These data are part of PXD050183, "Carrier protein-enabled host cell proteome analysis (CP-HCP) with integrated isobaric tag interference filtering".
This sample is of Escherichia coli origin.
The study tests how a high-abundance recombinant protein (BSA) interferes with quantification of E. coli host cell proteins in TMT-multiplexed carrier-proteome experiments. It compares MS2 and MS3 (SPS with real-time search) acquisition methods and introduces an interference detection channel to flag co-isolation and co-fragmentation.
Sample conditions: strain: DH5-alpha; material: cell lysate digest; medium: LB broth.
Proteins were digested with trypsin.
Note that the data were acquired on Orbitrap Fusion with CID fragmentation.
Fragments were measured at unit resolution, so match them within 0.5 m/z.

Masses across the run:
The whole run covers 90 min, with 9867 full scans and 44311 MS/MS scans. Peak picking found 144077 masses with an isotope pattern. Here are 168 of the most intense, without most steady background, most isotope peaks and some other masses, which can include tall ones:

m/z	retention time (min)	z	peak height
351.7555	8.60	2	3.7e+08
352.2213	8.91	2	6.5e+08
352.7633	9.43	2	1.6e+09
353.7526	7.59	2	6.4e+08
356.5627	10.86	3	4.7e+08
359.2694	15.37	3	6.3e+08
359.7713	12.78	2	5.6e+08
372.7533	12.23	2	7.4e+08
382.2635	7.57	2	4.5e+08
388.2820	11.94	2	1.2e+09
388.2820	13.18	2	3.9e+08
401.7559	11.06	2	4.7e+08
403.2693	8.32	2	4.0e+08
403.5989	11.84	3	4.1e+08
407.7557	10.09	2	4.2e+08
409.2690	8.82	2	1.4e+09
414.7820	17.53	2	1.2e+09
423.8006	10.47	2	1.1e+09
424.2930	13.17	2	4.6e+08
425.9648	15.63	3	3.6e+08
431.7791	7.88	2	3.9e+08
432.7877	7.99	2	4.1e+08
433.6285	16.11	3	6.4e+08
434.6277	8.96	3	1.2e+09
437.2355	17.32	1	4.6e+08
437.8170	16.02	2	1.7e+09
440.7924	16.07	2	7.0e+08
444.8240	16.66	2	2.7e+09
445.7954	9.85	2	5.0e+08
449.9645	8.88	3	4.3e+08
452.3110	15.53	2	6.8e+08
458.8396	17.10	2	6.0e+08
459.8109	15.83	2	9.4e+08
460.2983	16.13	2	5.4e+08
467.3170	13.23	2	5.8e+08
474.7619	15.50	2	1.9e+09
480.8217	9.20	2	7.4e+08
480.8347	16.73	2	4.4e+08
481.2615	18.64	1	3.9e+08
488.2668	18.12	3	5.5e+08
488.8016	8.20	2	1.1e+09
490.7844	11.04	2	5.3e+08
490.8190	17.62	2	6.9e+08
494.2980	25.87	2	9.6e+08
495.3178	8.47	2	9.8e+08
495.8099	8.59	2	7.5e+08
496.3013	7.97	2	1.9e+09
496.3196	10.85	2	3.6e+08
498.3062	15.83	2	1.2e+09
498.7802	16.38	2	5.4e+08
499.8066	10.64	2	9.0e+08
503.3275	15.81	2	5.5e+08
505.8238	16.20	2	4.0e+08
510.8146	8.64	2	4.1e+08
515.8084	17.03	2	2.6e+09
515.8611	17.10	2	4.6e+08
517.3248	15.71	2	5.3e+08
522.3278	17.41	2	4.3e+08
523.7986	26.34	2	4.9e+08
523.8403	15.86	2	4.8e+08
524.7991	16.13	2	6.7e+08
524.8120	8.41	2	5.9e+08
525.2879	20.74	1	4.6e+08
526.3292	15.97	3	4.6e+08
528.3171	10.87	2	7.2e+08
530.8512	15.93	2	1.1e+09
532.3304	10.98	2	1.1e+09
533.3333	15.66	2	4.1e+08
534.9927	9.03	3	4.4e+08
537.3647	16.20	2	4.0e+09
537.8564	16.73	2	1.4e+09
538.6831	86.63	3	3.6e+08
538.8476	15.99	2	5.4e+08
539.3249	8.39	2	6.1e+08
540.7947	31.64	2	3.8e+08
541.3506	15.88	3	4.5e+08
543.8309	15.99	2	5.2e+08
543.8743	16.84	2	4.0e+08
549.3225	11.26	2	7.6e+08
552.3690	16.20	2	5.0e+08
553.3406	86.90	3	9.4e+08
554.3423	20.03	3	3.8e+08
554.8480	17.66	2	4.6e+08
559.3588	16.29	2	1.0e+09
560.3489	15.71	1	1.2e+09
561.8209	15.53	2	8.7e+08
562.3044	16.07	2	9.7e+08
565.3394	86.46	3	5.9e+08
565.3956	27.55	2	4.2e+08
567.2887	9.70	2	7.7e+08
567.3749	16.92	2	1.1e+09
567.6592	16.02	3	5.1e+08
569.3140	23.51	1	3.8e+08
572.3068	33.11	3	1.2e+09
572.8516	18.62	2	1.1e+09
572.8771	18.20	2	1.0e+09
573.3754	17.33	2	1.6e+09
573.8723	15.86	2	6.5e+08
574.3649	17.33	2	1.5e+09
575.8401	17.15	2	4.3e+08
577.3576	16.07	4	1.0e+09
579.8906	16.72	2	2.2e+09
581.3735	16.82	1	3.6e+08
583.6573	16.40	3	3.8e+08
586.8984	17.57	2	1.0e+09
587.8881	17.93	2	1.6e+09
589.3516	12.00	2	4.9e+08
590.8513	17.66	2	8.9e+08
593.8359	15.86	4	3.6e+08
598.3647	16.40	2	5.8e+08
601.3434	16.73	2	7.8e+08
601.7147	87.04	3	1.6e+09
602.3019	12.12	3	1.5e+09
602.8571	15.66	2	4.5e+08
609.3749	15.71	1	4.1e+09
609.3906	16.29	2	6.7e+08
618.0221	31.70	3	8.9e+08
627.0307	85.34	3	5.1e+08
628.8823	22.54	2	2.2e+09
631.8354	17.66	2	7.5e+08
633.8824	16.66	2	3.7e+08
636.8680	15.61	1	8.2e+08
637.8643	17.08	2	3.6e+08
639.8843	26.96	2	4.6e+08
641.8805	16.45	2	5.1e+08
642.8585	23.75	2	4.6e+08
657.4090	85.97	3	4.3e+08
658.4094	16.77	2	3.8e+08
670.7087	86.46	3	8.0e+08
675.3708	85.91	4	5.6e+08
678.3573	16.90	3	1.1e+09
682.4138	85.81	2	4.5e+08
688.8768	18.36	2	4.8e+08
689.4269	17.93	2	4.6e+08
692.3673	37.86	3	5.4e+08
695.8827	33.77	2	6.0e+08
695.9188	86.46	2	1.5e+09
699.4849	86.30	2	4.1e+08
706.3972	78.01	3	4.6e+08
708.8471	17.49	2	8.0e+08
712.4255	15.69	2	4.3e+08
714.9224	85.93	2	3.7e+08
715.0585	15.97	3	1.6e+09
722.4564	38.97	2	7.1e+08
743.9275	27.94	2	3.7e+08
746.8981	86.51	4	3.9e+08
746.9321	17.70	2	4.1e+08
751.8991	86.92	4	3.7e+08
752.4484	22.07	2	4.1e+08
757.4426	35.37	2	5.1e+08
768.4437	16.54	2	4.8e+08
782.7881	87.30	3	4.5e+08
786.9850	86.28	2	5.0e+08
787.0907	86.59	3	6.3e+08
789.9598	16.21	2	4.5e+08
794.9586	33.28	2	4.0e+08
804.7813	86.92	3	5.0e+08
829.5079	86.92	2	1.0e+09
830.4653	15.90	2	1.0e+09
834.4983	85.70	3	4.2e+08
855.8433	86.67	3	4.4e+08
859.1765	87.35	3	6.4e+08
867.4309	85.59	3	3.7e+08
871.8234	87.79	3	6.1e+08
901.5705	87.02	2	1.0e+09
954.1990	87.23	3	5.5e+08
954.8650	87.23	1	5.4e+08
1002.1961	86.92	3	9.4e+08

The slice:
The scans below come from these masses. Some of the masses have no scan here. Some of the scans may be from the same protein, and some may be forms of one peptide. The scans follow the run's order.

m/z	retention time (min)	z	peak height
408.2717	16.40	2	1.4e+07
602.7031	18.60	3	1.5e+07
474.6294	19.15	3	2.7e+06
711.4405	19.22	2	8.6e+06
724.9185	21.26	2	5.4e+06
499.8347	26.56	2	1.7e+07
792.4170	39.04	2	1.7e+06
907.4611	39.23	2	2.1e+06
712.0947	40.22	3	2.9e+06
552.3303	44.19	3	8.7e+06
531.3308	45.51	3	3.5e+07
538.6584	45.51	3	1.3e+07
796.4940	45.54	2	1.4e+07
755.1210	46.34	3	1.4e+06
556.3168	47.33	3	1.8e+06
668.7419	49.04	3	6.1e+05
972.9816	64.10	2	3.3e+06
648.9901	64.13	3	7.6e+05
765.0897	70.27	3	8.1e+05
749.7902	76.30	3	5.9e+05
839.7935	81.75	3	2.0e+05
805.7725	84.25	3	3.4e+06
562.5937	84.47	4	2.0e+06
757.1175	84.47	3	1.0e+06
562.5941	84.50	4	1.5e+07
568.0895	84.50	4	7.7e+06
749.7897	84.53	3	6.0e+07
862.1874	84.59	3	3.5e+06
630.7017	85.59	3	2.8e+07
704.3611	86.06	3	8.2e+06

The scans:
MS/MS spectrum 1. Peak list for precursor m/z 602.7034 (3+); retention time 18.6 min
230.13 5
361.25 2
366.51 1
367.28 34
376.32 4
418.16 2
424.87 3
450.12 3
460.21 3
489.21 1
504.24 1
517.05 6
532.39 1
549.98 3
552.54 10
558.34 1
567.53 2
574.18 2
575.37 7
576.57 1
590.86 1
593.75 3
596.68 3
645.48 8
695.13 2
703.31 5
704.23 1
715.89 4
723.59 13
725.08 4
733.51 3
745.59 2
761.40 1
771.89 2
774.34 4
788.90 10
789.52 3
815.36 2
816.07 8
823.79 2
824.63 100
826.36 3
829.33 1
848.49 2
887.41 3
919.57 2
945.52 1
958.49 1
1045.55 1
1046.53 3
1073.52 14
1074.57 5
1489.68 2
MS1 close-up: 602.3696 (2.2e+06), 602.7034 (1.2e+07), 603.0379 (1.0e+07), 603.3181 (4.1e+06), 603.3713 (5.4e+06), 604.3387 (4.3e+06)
Peptide: (tmt)-MGVGEAIADK(tmt)K(tmt) (99%)
Matched peaks:
  367.28 y2(2+)
  1073.52 b9
  723.59 y10(2+)
  552.54 y6(2+)
  645.48 y8(2+)
  517.05 y5(2+)
  1074.57 b9+i
  703.31 b5
  774.34 b6
  715.89 b10(2+)
  376.32 y1
  596.68 prec-18(3+)
  733.51 y2
  887.41 b7
  460.21 y4(2+)
  361.25 b1
  695.13 y9(2+)
  919.57 y4
  848.49 y3
  418.16 b2
  958.49 b8
  704.23 b5+i

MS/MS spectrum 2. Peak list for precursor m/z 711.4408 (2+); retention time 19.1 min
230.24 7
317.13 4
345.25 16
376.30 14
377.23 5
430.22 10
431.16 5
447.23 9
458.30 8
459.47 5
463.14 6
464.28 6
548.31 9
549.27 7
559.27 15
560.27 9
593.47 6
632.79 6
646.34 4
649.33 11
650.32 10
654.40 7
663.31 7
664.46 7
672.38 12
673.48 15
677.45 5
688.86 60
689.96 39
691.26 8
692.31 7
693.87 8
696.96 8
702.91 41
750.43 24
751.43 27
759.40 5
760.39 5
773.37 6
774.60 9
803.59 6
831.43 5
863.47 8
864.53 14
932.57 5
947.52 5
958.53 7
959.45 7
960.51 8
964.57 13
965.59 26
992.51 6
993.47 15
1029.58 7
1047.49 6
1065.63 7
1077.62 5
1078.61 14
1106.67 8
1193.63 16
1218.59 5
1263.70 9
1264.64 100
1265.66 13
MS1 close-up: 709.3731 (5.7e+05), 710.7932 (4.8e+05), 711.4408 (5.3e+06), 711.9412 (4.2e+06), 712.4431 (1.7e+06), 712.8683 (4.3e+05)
Peptide: (tmt)-DITITTTAK(tmt) (99%)
Matched peaks:
  750.43 y5
  345.25 b1
  559.27 b3
  376.30 y1
  964.57 y7
  672.38 b4
  649.33 y4
  430.22 a2 or y2-17
  447.23 y2
  548.31 y3
  458.30 b2
  863.47 y6
  958.53 b7-17
  654.40 b4-18
  1029.58 b8-17
  773.37 b5
  1077.62 y8
  377.23 y1+i
  317.13 a1

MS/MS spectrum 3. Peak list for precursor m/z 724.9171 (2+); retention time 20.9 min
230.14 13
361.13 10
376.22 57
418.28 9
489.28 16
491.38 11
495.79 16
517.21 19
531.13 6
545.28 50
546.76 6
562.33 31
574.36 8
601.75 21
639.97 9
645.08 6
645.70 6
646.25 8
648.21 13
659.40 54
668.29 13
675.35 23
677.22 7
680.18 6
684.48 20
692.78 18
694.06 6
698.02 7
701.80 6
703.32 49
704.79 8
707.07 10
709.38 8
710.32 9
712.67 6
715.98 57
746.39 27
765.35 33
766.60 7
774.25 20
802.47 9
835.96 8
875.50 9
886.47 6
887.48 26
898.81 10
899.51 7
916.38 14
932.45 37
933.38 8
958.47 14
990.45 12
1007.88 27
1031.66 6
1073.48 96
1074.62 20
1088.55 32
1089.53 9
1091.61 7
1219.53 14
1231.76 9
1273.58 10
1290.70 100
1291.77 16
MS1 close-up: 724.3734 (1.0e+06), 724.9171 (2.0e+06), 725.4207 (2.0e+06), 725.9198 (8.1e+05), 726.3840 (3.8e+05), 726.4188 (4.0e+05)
Compared with scan 1, the neutral mass is about 357.27 Da lighter. Recurring here: scan 1's b1, b2, b5, b6, b7, b8, b9 and y1. Shifted by that mass: scan 1's y3 to 491.38 (y2 here), y4 to 562.33 (y3 here).
Peptide: (tmt)-MGVGEAIADK(tmt) (99%)
Matched peaks:
  1073.48 b9
  715.98 prec-18(2+)
  376.22 y1
  545.28 y9(2+) or y3-17
  703.32 b5
  932.45 y7
  1088.55 y9
  562.33 y3
  746.39 y5
  887.48 b7
  675.35 y4
  774.25 b6
  1074.62 b9+i
  517.21 b3
  489.28 a3
  958.47 b8
  491.38 y2
  361.13 b1
  418.28 b2
  875.50 y6
  1089.53 y9+i
  933.38 y7+i
  574.36 b4
  1031.66 y8

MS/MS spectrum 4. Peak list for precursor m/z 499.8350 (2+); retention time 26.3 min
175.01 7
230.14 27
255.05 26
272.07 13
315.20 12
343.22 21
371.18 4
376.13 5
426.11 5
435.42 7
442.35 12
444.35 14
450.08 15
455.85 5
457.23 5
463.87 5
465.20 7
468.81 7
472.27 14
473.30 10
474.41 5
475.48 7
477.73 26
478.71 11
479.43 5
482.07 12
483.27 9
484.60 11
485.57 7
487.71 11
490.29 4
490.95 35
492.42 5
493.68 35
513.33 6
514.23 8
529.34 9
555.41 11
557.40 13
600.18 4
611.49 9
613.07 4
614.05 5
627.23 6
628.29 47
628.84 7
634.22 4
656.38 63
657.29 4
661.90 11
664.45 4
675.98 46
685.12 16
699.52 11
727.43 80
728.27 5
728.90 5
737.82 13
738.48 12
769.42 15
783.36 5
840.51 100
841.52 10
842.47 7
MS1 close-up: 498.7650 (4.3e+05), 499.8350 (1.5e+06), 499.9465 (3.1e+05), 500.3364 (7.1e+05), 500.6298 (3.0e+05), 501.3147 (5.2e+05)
Peptide: (tmt)-ITIAVPR (99%)
Matched peaks:
  727.43 b5
  656.38 y6
  628.29 b4
  490.95 prec-18(2+)
  255.05 y2-17
  343.22 b1
  444.35 b2
  272.07 y2
  557.40 b3
  442.35 y4
  315.20 a1
  555.41 y5
  529.34 a3
  175.01 y1
  728.27 b5+i
  657.29 y6+i
  371.18 y3

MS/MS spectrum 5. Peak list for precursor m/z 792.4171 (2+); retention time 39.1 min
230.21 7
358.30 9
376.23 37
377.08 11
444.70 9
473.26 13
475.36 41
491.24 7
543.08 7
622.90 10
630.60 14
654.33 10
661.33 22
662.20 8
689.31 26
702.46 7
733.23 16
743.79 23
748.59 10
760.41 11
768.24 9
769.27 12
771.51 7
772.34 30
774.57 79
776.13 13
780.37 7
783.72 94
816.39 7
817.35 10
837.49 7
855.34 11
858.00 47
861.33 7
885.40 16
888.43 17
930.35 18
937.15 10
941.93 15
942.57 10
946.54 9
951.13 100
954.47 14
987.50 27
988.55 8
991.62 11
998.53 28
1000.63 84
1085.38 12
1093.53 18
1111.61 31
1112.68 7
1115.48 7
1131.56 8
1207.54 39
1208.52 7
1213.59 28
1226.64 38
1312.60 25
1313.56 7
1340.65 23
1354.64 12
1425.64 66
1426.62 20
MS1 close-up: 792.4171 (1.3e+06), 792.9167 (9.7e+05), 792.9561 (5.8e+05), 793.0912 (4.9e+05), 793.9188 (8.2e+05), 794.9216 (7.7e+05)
Peptide: (tmt)-FNYNSVMQVPR (99%)
Matched peaks:
  783.72 prec-18(2+)
  1207.54 y10
  1213.59 b8
  1312.60 b9
  1093.53 y9
  930.35 y8
  954.47 b6
  473.26 b2-18
  1085.38 b7
  855.34 b5
  654.33 b3
  768.24 b4
  1208.52 y10+i
  816.39 y7
  1313.56 b9+i
  491.24 b2
  837.49 b5-18

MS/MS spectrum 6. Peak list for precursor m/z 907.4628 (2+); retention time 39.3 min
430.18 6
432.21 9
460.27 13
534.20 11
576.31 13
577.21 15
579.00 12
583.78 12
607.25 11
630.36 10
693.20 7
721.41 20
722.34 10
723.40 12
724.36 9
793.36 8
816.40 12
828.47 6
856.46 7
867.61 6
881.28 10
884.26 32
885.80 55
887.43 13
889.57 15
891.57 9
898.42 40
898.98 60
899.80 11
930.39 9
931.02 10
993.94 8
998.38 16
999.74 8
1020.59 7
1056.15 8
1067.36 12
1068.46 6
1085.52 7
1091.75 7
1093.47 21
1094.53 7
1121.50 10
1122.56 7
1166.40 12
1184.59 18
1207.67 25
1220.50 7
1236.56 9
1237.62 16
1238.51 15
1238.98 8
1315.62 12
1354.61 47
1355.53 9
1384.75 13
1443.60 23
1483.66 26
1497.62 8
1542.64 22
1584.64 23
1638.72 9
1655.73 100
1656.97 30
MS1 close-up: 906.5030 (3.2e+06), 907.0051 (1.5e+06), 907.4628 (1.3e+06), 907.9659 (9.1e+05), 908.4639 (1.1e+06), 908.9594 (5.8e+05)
Compared with scan 5, this peptide measures about 230.09 Da heavier. The peaks in common include that scan's y7, y8, y9 and y10. Shifted by that mass: that scan's b2 to 721.41 (b4 here), b3 to 884.26 (b5 here), b4 to 998.38 (b6 here), b5 to 1085.52 (b7 here), b6 to 1184.59 (b8 here).
Peptide: (tmt)-TEFNYNSVMQVPR (99%)
Matched peaks:
  1354.61 y11
  898.42 prec-18(2+)
  884.26 b5
  1483.66 y12
  1207.67 y10
  1443.60 b10
  1542.64 b11
  1093.47 y9
  721.41 b4
  1184.59 b8
  998.38 b6
  460.27 b2
  816.40 y7
  1315.62 b9
  1067.36 b7-18
  607.25 b3
  630.36 y5
  722.34 b4+i
  930.39 y8
  432.21 a2
  1355.53 y11+i
  1094.53 y9+i
  1085.52 b7
  693.20 a4
  856.46 a5

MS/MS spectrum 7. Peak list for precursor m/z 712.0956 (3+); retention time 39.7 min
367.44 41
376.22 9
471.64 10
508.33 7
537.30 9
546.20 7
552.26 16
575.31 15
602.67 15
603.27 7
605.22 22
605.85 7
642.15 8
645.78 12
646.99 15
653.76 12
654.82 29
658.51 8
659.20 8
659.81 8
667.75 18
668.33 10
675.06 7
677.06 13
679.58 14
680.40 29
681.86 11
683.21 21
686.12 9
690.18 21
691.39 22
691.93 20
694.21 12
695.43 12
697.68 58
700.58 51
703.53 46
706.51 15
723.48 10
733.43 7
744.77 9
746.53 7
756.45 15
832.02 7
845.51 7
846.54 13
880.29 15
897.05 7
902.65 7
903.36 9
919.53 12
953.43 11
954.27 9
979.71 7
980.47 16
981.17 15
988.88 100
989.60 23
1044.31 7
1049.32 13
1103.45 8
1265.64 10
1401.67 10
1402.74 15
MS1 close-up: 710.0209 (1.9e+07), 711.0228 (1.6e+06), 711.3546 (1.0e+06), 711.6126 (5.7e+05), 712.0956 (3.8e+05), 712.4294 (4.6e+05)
Against scan 1, the neutral mass is about 328.18 Da heavier. Shared peaks include scan 1's y1, y2, y2(2+), y4, y8(2+) and y10(2+). Moved by the same mass, divided by the ion's charge: that scan's b2 to 746.53 (b5 here), b9 to 1401.67 (b12 here), b10(2+) to 880.29 (b13(2+) here).
Peptide: (tmt)-TLNMGVGEAIADK(tmt)K(tmt) (65%)
Matched peaks:
  367.44 y2(2+)
  552.26 b9(2+) or y6(2+)
  880.29 b13(2+)
  645.78 y8(2+)
  919.53 y4
  723.48 y10(2+)
  1401.67 b12
  376.22 y1
  686.12 y9-18(2+)
  746.53 b5
  845.51 b6
  733.43 y2

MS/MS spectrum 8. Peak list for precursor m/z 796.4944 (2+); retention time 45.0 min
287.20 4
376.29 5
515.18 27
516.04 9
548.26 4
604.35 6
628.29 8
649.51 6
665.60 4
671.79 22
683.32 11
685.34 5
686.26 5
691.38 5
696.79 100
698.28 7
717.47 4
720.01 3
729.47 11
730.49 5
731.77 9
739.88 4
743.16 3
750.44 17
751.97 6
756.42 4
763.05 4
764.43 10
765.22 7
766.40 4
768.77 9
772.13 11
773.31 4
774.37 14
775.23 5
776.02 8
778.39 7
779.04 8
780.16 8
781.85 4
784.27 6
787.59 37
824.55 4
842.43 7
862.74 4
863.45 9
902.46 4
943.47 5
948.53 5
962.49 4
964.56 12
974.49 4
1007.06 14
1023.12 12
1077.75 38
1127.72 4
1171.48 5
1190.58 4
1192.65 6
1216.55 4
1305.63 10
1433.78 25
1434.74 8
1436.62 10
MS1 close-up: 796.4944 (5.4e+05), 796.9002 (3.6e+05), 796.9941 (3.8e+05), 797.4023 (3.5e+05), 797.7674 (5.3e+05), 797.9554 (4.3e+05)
Against scan 2, this peptide measures about 170.11 Da heavier. Recurring here: scan 2's y1, y3, y4, y5, y6, y7 and y8. Moved by the same mass: scan 2's b1 to 515.18 (b3 here), b2 to 628.29 (b4 here), b3 to 729.47 (b5 here), b4 to 842.43 (b6 here), b5 to 943.47 (b7 here).
Peptide: (tmt)-GLDITITTTAK(tmt) (99%)
Matched peaks:
  1077.75 y8
  787.59 prec-18(2+)
  515.18 b3
  750.44 y5
  964.56 y7
  729.47 b5
  1305.63 y10
  863.45 y6
  516.04 b3+i
  628.29 b4
  842.43 b6
  1192.65 y9
  649.51 y4
  943.47 b7
  376.29 y1
  730.49 b5+i
  1216.55 b10
  1127.72 b9-18
  824.55 b6-18
  548.26 y3
  287.20 b1

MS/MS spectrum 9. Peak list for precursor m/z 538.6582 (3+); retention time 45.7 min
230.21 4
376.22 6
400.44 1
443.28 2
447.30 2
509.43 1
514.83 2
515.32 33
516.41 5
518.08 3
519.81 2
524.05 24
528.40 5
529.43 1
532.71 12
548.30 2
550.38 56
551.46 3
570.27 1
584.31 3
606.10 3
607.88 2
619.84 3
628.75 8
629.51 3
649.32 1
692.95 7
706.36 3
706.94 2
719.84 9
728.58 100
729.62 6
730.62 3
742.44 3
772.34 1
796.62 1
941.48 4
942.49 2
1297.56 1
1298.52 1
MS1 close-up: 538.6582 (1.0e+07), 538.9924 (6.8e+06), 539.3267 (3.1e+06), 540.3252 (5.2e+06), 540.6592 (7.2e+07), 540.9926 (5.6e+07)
Peptide: no confident match

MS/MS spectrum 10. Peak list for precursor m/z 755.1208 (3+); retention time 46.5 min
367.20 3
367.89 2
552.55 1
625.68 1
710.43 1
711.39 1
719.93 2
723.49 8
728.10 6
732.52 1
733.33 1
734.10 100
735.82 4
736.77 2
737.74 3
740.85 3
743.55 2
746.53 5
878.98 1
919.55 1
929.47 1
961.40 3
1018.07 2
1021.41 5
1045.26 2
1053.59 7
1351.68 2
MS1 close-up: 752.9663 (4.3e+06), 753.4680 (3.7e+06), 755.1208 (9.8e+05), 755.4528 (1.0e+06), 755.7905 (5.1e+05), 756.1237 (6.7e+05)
Peptide: (tmt)-ITLNM(ox)GVGEAIADK(tmt)K(tmt) (90%)
Matched peaks:
  723.49 y10(2+)
  367.20 y2(2+)
  961.40 y14(2+)

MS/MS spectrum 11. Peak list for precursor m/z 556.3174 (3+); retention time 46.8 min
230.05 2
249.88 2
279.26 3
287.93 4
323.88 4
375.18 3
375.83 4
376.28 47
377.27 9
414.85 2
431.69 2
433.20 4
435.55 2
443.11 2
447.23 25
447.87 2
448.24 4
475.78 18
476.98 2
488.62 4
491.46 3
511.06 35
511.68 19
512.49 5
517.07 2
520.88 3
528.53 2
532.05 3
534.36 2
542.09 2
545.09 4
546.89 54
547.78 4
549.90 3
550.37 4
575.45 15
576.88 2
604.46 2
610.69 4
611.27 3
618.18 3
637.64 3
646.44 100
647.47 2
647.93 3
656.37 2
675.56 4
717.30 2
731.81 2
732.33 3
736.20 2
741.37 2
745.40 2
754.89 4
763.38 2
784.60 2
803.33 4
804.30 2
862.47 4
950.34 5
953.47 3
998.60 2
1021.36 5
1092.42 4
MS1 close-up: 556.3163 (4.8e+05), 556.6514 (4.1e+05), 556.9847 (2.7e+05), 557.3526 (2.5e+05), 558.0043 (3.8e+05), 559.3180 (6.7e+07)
Peptide: (tmt)-AEMELFAAQAK(tmt) (99%)
Matched peaks:
  646.44 y4 or b10(2+)
  546.89 b8(2+)
  376.28 y1
  511.06 b7(2+)
  447.23 y2
  475.78 b6(2+)
  575.45 y3
  377.27 y1+i
  950.34 b6
  1021.36 b7
  1092.42 b8
  803.33 b5
  717.30 y5
  804.30 b5+i

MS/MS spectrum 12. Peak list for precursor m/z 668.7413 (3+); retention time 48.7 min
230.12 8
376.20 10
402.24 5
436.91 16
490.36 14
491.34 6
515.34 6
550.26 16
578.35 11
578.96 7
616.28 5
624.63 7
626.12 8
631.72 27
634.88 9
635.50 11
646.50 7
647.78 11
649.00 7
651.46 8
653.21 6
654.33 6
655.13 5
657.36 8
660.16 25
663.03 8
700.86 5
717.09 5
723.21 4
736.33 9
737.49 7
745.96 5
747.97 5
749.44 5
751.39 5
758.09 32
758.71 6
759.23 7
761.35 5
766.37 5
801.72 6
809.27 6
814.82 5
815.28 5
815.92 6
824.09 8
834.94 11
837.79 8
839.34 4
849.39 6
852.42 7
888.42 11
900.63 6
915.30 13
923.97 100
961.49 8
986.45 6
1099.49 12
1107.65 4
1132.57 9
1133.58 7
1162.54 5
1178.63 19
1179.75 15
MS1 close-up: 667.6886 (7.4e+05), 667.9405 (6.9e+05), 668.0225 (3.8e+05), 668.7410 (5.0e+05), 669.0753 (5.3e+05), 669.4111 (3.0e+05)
Peptide: (tmt)-TAIK(tmt)PWLMDNK(tmt) (95%)
Matched peaks:
  758.09 b9(2+)
  436.91 b4(2+)
  490.36 y2
  578.35 b6(2+)
  376.20 y1
  736.33 y4
  634.88 b7(2+)
  1132.57 y7
  837.79 y10(2+)
  1133.58 y7+i
  515.34 b3
  491.34 y2+i
  849.39 y5
  402.24 b2

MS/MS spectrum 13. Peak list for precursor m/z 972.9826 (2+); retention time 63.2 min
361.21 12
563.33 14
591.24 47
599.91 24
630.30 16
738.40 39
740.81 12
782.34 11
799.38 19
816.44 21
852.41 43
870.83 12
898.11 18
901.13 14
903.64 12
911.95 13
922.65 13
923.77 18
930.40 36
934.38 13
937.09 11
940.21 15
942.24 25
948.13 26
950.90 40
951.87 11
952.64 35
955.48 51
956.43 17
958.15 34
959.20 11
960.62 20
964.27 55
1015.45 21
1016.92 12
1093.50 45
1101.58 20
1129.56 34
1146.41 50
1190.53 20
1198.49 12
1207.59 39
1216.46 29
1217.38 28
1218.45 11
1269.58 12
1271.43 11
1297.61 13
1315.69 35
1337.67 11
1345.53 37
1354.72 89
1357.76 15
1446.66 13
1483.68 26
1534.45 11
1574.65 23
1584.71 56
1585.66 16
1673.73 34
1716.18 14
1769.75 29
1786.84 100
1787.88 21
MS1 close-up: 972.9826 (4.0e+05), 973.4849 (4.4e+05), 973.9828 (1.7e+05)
Against scan 6, the neutral mass is about 131.04 Da heavier. The peaks in common include scan 6's y5, y7, y8, y9, y10, y11 and y12. Shifted by that mass: scan 6's b2 to 591.24 (b3 here), b3 to 738.40 (b4 here), b4 to 852.41 (b5 here), b5 to 1015.45 (b6 here), b6 to 1129.56 (b7 here).
Peptide: (tmt)-MTEFNYNSVMQVPR (99%)
Matched peaks:
  1354.72 y11
  1584.71 y13
  964.27 prec-18(2+)
  591.24 b3
  1093.50 y9
  852.41 b5
  1207.59 y10
  738.40 b4
  930.40 y8
  1315.69 b9
  1129.56 b7
  1673.73 b12
  1216.46 b8
  1217.38 b8+i
  1483.68 y12
  1574.65 b11
  816.44 y7
  1015.45 b6
  1190.53 y10-17
  799.38 y7-17
  1585.66 y13+i
  630.30 y5
  563.33 a3
  1297.61 b9-18
  1446.66 b10
  1198.49 b8-18
  361.21 b1
  1337.67 y11-17

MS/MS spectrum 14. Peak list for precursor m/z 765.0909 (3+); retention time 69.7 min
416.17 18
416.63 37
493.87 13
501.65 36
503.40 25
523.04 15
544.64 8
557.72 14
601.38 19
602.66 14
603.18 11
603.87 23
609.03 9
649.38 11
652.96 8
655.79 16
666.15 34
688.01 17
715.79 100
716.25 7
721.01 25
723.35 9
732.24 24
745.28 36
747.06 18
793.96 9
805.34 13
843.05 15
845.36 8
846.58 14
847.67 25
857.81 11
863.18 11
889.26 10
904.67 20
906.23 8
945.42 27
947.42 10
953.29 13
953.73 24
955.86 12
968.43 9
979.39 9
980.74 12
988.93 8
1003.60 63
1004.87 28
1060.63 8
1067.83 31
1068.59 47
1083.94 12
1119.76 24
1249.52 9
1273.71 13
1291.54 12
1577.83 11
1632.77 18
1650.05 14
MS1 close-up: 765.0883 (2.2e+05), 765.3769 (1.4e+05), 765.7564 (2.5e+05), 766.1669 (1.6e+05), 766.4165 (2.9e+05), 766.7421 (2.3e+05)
Peptide: (tmt)-EK(tmt)DGNITVDFDDVVIR (99%)
Matched peaks:
  715.79 b9(2+)
  1003.60 b14(2+)
  416.63 b3(2+)
  501.65 b5(2+)
  732.24 y13(2+)
  904.67 b12(2+)
  601.38 y5
  1291.54 y11
  1577.83 y14 or b10
  649.38 b8-18(2+)
  968.43 y15(2+)
  609.03 b7(2+)
  845.36 y7-18

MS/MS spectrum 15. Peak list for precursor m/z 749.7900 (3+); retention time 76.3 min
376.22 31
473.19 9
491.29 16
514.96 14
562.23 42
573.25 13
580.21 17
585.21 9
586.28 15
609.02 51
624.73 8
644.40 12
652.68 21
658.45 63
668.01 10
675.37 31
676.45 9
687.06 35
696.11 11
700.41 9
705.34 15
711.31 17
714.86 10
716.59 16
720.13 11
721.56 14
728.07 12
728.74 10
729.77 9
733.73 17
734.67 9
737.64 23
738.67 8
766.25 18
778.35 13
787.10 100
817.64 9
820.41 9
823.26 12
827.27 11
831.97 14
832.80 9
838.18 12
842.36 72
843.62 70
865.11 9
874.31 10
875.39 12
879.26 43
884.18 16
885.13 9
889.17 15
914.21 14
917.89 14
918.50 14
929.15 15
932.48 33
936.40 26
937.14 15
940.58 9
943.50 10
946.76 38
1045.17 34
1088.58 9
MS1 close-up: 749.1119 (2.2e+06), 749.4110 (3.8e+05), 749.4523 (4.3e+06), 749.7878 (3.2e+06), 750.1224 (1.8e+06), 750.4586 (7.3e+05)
Compared with scan 3, the neutral mass is about 798.53 Da heavier. The peaks in common include scan 3's y1, y2, y3, y4, y6, y7 and y9.
Peptide: (tmt)-K(tmt)ITLNMGVGEAIADK(tmt) (99%)
Matched peaks:
  787.10 b11(2+)
  843.62 b12(2+)
  658.45 b8(2+)
  609.02 b7(2+)
  879.26 b13(2+)
  562.23 y3
  687.06 b9(2+)
  932.48 y7
  675.37 y4
  376.22 y1
  936.40 b14(2+)
  491.29 y2
  514.96 b5(2+)
  875.39 y6
  676.45 y4+i
  700.41 b2
  1088.58 y9

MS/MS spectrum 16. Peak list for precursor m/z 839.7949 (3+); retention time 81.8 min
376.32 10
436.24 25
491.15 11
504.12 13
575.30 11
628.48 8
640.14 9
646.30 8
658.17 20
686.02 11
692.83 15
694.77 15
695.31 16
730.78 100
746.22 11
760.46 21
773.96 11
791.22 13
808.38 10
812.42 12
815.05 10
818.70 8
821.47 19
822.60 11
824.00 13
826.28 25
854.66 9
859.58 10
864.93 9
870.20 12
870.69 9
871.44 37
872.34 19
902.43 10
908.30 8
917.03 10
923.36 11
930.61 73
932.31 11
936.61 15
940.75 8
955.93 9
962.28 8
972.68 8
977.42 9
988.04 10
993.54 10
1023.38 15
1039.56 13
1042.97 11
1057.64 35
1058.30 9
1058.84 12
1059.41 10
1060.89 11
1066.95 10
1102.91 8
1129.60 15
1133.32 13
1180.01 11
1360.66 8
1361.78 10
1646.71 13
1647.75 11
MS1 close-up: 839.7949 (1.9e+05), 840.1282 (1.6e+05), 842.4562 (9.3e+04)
Peptide: AGEITWPAPPIQVSAQPQAAQK(tmt) (99%)
Matched peaks:
  930.61 y16(2+)
  871.44 y6
  826.28 b8
  436.24 y6(2+)
  658.17 b6
  692.83 y11(2+)
  1023.38 y17(2+)
  936.61 b18(2+)
  1646.71 b16
  504.12 y2
  824.00 b16(2+)
  923.36 b9
  575.30 y3
  1647.75 b16+i
  640.14 b6-18
  1360.66 b13
  646.30 y4

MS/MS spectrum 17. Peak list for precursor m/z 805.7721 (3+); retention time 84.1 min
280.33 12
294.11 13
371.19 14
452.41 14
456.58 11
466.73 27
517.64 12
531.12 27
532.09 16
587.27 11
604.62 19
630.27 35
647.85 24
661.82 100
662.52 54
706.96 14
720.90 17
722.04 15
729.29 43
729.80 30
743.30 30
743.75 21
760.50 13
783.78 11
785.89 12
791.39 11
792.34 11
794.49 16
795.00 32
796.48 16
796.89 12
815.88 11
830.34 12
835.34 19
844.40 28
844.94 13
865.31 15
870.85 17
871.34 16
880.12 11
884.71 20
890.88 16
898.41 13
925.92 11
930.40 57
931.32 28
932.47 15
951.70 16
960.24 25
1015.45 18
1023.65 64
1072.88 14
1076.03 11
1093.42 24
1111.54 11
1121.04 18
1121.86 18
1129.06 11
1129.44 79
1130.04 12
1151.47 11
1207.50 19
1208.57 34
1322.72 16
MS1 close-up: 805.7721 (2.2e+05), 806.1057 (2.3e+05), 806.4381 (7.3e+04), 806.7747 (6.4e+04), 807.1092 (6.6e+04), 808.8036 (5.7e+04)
Relative to scan 13, the neutral mass is about 470.34 Da heavier. The peaks in common include scan 13's y5, y8, y9 and y10. Shifted by that mass: that scan's b4 to 1208.57 (b6 here), b5 to 1322.72 (b7 here).
Peptide: (tmt)-K(tmt)LMTEFNYNSVMQVPR (99%)
Matched peaks:
  661.82 b7(2+)
  930.40 y8
  729.29 y6
  630.27 y5
  1208.57 b6
  743.30 b8(2+)
  844.40 b10(2+)
  931.32 y8+i
  466.73 b4(2+)
  1093.42 y9
  1207.50 y10
  1121.04 b15(2+)
  1322.72 b7
  371.19 y3
  294.11 b1(2+)
  587.27 b1
  791.39 b9-18(2+)

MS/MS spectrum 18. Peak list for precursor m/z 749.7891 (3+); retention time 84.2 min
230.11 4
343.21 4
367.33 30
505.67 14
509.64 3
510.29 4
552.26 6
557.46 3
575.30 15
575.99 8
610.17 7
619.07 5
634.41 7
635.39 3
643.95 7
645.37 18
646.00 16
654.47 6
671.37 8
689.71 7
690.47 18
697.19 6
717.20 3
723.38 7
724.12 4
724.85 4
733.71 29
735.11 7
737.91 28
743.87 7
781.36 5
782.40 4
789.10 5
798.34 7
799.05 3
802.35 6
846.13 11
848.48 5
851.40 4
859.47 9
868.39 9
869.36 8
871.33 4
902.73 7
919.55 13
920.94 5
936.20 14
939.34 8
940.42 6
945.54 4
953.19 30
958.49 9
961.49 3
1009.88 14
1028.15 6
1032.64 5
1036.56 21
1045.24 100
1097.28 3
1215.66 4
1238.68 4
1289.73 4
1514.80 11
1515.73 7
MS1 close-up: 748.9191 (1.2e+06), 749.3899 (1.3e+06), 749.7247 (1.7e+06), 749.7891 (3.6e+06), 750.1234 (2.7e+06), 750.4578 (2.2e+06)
Compared with scan 10, this peptide measures about 16.00 Da lighter. Recurring here: that scan's y2(2+) and y10(2+). Moved by the same mass, divided by the ion's charge: that scan's y14(2+) to 953.19.
Peptide: (tmt)-ITLNMGVGEAIADK(tmt)K(tmt) (99%)
Matched peaks:
  367.33 y2(2+)
  953.19 y14(2+)
  645.37 y8(2+)
  919.55 y4
  1514.80 b13
  846.13 y12(2+)
  859.47 b6
  958.49 b7
  671.37 b4
  723.38 y10(2+)
  1515.73 b13+i
  802.35 b5
  654.47 b4-17
  848.48 y3
  789.10 y11(2+)
  1032.64 y5
  343.21 b1
  1289.73 y8
  1215.66 b10
  557.46 b3

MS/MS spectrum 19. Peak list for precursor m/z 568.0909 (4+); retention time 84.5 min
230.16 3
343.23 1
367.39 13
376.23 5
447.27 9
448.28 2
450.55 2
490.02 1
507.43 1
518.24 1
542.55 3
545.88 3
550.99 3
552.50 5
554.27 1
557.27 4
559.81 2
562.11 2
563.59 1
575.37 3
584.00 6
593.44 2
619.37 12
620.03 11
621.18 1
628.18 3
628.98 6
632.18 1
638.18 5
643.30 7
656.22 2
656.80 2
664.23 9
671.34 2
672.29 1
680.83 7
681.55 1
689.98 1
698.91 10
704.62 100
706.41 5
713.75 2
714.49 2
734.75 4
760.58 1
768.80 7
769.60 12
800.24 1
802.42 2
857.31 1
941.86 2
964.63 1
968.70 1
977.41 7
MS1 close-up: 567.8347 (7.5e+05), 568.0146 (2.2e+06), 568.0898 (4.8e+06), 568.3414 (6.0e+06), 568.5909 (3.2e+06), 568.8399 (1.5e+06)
Compared with scan 18, this peptide measures about 21.99 Da heavier. Recurring here: that scan's b3 and y2(2+). Moved by the same mass, divided by the ion's charge: that scan's y10(2+) to 734.75.
Peptide: (tmt)-ITLNMGVGEAIADK(tmt)K(tmt) with a sodium ion in place of a proton (+21.982 Da); the site is not settled (90%)
Matched peaks:
  367.39 y2(2+)
  768.80 b13(2+)
  584.00 b9(2+)
  376.23 y1
  552.50 y6(2+)
  734.75 y10(2+)
  557.27 b3
  628.18 y7(2+)

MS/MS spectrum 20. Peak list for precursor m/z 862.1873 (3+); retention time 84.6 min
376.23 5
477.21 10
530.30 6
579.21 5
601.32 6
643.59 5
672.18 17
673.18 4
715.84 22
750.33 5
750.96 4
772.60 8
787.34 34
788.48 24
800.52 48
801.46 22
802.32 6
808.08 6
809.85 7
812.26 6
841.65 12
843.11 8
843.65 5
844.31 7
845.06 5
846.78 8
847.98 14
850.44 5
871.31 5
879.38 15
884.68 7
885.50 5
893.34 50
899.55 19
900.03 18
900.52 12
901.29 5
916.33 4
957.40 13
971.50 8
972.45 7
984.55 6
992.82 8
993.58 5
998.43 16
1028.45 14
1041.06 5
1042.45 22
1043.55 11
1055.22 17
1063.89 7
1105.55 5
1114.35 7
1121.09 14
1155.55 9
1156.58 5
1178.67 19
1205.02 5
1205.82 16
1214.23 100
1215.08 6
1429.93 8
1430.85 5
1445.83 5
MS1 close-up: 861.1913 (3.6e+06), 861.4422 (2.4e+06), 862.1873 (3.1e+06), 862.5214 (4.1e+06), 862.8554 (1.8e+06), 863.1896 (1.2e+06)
Peptide: (tmt)-DNAAADLAAISGQK(tmt)PLITK(tmt) (99%)
Matched peaks:
  893.34 b14(2+)
  800.52 y5
  787.34 b6
  801.46 y5+i
  715.84 y9(2+)
  1042.45 b9
  899.55 y13(2+)
  672.18 b5 or y8(2+)
  998.43 b16(2+)
  1121.09 y18(2+)
  1028.45 y16(2+)
  957.40 y14(2+)
  1043.55 b9+i
  477.21 y2
  1155.55 b10
  971.50 b8
  992.82 y15(2+)
  843.11 y12(2+)
  1429.93 y9
  530.30 b3
  601.32 b4
  376.23 y1
  1430.85 y9+i
  1156.58 b10+i

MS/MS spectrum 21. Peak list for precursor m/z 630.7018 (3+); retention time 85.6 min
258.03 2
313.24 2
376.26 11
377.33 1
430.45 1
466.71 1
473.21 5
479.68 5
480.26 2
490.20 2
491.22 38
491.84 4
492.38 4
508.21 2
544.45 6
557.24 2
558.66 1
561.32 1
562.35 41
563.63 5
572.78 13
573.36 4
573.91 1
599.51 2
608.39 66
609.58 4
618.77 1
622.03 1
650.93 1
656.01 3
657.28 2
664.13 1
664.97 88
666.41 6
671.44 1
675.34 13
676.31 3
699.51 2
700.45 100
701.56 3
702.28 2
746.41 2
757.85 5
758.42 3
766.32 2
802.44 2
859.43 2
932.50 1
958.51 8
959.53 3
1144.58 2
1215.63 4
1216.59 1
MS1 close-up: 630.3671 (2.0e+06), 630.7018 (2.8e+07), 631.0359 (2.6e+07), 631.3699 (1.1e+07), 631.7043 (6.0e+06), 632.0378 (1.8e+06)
Compared with scan 18, this peptide measures about 357.26 Da lighter. Recurring here: that scan's b4, b5, b6, b7 and b10. Shifted by that mass: scan 18's y3 to 491.22 (y2 here), y4 to 562.35 (y3 here), y5 to 675.34 (y4 here), y8 to 932.50 (y7 here).
Peptide: (tmt)-ITLNMGVGEAIADK(tmt) (99%)
Matched peaks:
  700.45 b12(2+)
  664.97 b11(2+)
  608.39 b10(2+)
  562.35 y3
  491.22 y2
  675.34 y4
  572.78 b9(2+)
  376.26 y1
  958.51 b7
  757.85 b13(2+)
  473.21 y2-18
  479.68 b7(2+)
  1215.63 b10
  676.31 y4+i
  656.01 b11-18(2+)
  959.53 b7+i
  746.41 y5
  599.51 b10-18(2+)
  859.43 b6
  1144.58 b9
  802.44 b5
  377.33 y1+i
  671.44 b4
  932.50 y7
  1216.59 b10+i

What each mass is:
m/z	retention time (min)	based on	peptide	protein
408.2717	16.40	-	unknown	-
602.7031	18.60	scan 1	(tmt)-MGVGEAIADK(tmt)K(tmt)	rplE
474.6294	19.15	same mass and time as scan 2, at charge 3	(tmt)-DITITTTAK(tmt)	rplE
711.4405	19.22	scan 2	(tmt)-DITITTTAK(tmt)	rplE
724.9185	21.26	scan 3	(tmt)-MGVGEAIADK(tmt)	rplE
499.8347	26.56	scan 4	(tmt)-ITIAVPR	rplE
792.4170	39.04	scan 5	(tmt)-FNYNSVMQVPR	rplE
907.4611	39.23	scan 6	(tmt)-TEFNYNSVMQVPR	rplE
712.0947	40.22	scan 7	(tmt)-TLNMGVGEAIADK(tmt)K(tmt) (uncertain)	rplE, if the peptide is right
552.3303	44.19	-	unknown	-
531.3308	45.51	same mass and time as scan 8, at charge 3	(tmt)-GLDITITTTAK(tmt)	rplE
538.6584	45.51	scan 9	unknown	-
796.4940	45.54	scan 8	(tmt)-GLDITITTTAK(tmt)	rplE
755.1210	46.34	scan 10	(tmt)-ITLNM(ox)GVGEAIADK(tmt)K(tmt)	rplE
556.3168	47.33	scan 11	(tmt)-AEMELFAAQAK(tmt)	pntA
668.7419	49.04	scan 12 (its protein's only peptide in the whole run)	(tmt)-TAIK(tmt)PWLMDNK(tmt)	mutM (rests on one peptide)
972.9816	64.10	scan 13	(tmt)-MTEFNYNSVMQVPR	rplE
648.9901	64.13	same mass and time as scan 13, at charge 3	(tmt)-MTEFNYNSVMQVPR	rplE
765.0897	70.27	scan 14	(tmt)-EK(tmt)DGNITVDFDDVVIR	pntA
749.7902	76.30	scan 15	(tmt)-K(tmt)ITLNMGVGEAIADK(tmt)	rplE
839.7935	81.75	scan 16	AGEITWPAPPIQVSAQPQAAQK(tmt)	pntA
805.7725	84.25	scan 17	(tmt)-K(tmt)LMTEFNYNSVMQVPR	rplE
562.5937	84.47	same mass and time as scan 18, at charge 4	(tmt)-ITLNMGVGEAIADK(tmt)K(tmt)	rplE
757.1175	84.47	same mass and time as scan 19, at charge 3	(tmt)-ITLNMGVGEAIADK(tmt)K(tmt), carrying a sodium ion in place of a proton (+21.982 Da) at an undetermined site	rplE
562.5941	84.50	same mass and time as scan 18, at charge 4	(tmt)-ITLNMGVGEAIADK(tmt)K(tmt)	rplE
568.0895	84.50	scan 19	(tmt)-ITLNMGVGEAIADK(tmt)K(tmt), carrying a sodium ion in place of a proton (+21.982 Da) at an undetermined site	rplE
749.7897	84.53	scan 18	(tmt)-ITLNMGVGEAIADK(tmt)K(tmt)	rplE
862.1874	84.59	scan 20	(tmt)-DNAAADLAAISGQK(tmt)PLITK(tmt)	rplE
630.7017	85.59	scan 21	(tmt)-ITLNMGVGEAIADK(tmt)	rplE
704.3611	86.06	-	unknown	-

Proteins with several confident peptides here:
- Scans 1, 2, 3, 4, 5, 6, 8, 10, 13, 15, 17, 18, 19, 20 and 21: 13 peptides of Large ribosomal subunit protein uL5 (rplE, P62401). These scans cover residues 15-30, 33-48, 51-69, 104-110 and 151-161 of its 179 residues. Scan 7 may belong here too.
- Scans 11, 14 and 16: 3 peptides of NAD(P) transhydrogenase subunit alpha (pntA, P07001). These scans cover residues 237-247, 341-356 and 363-384 of its 510 residues.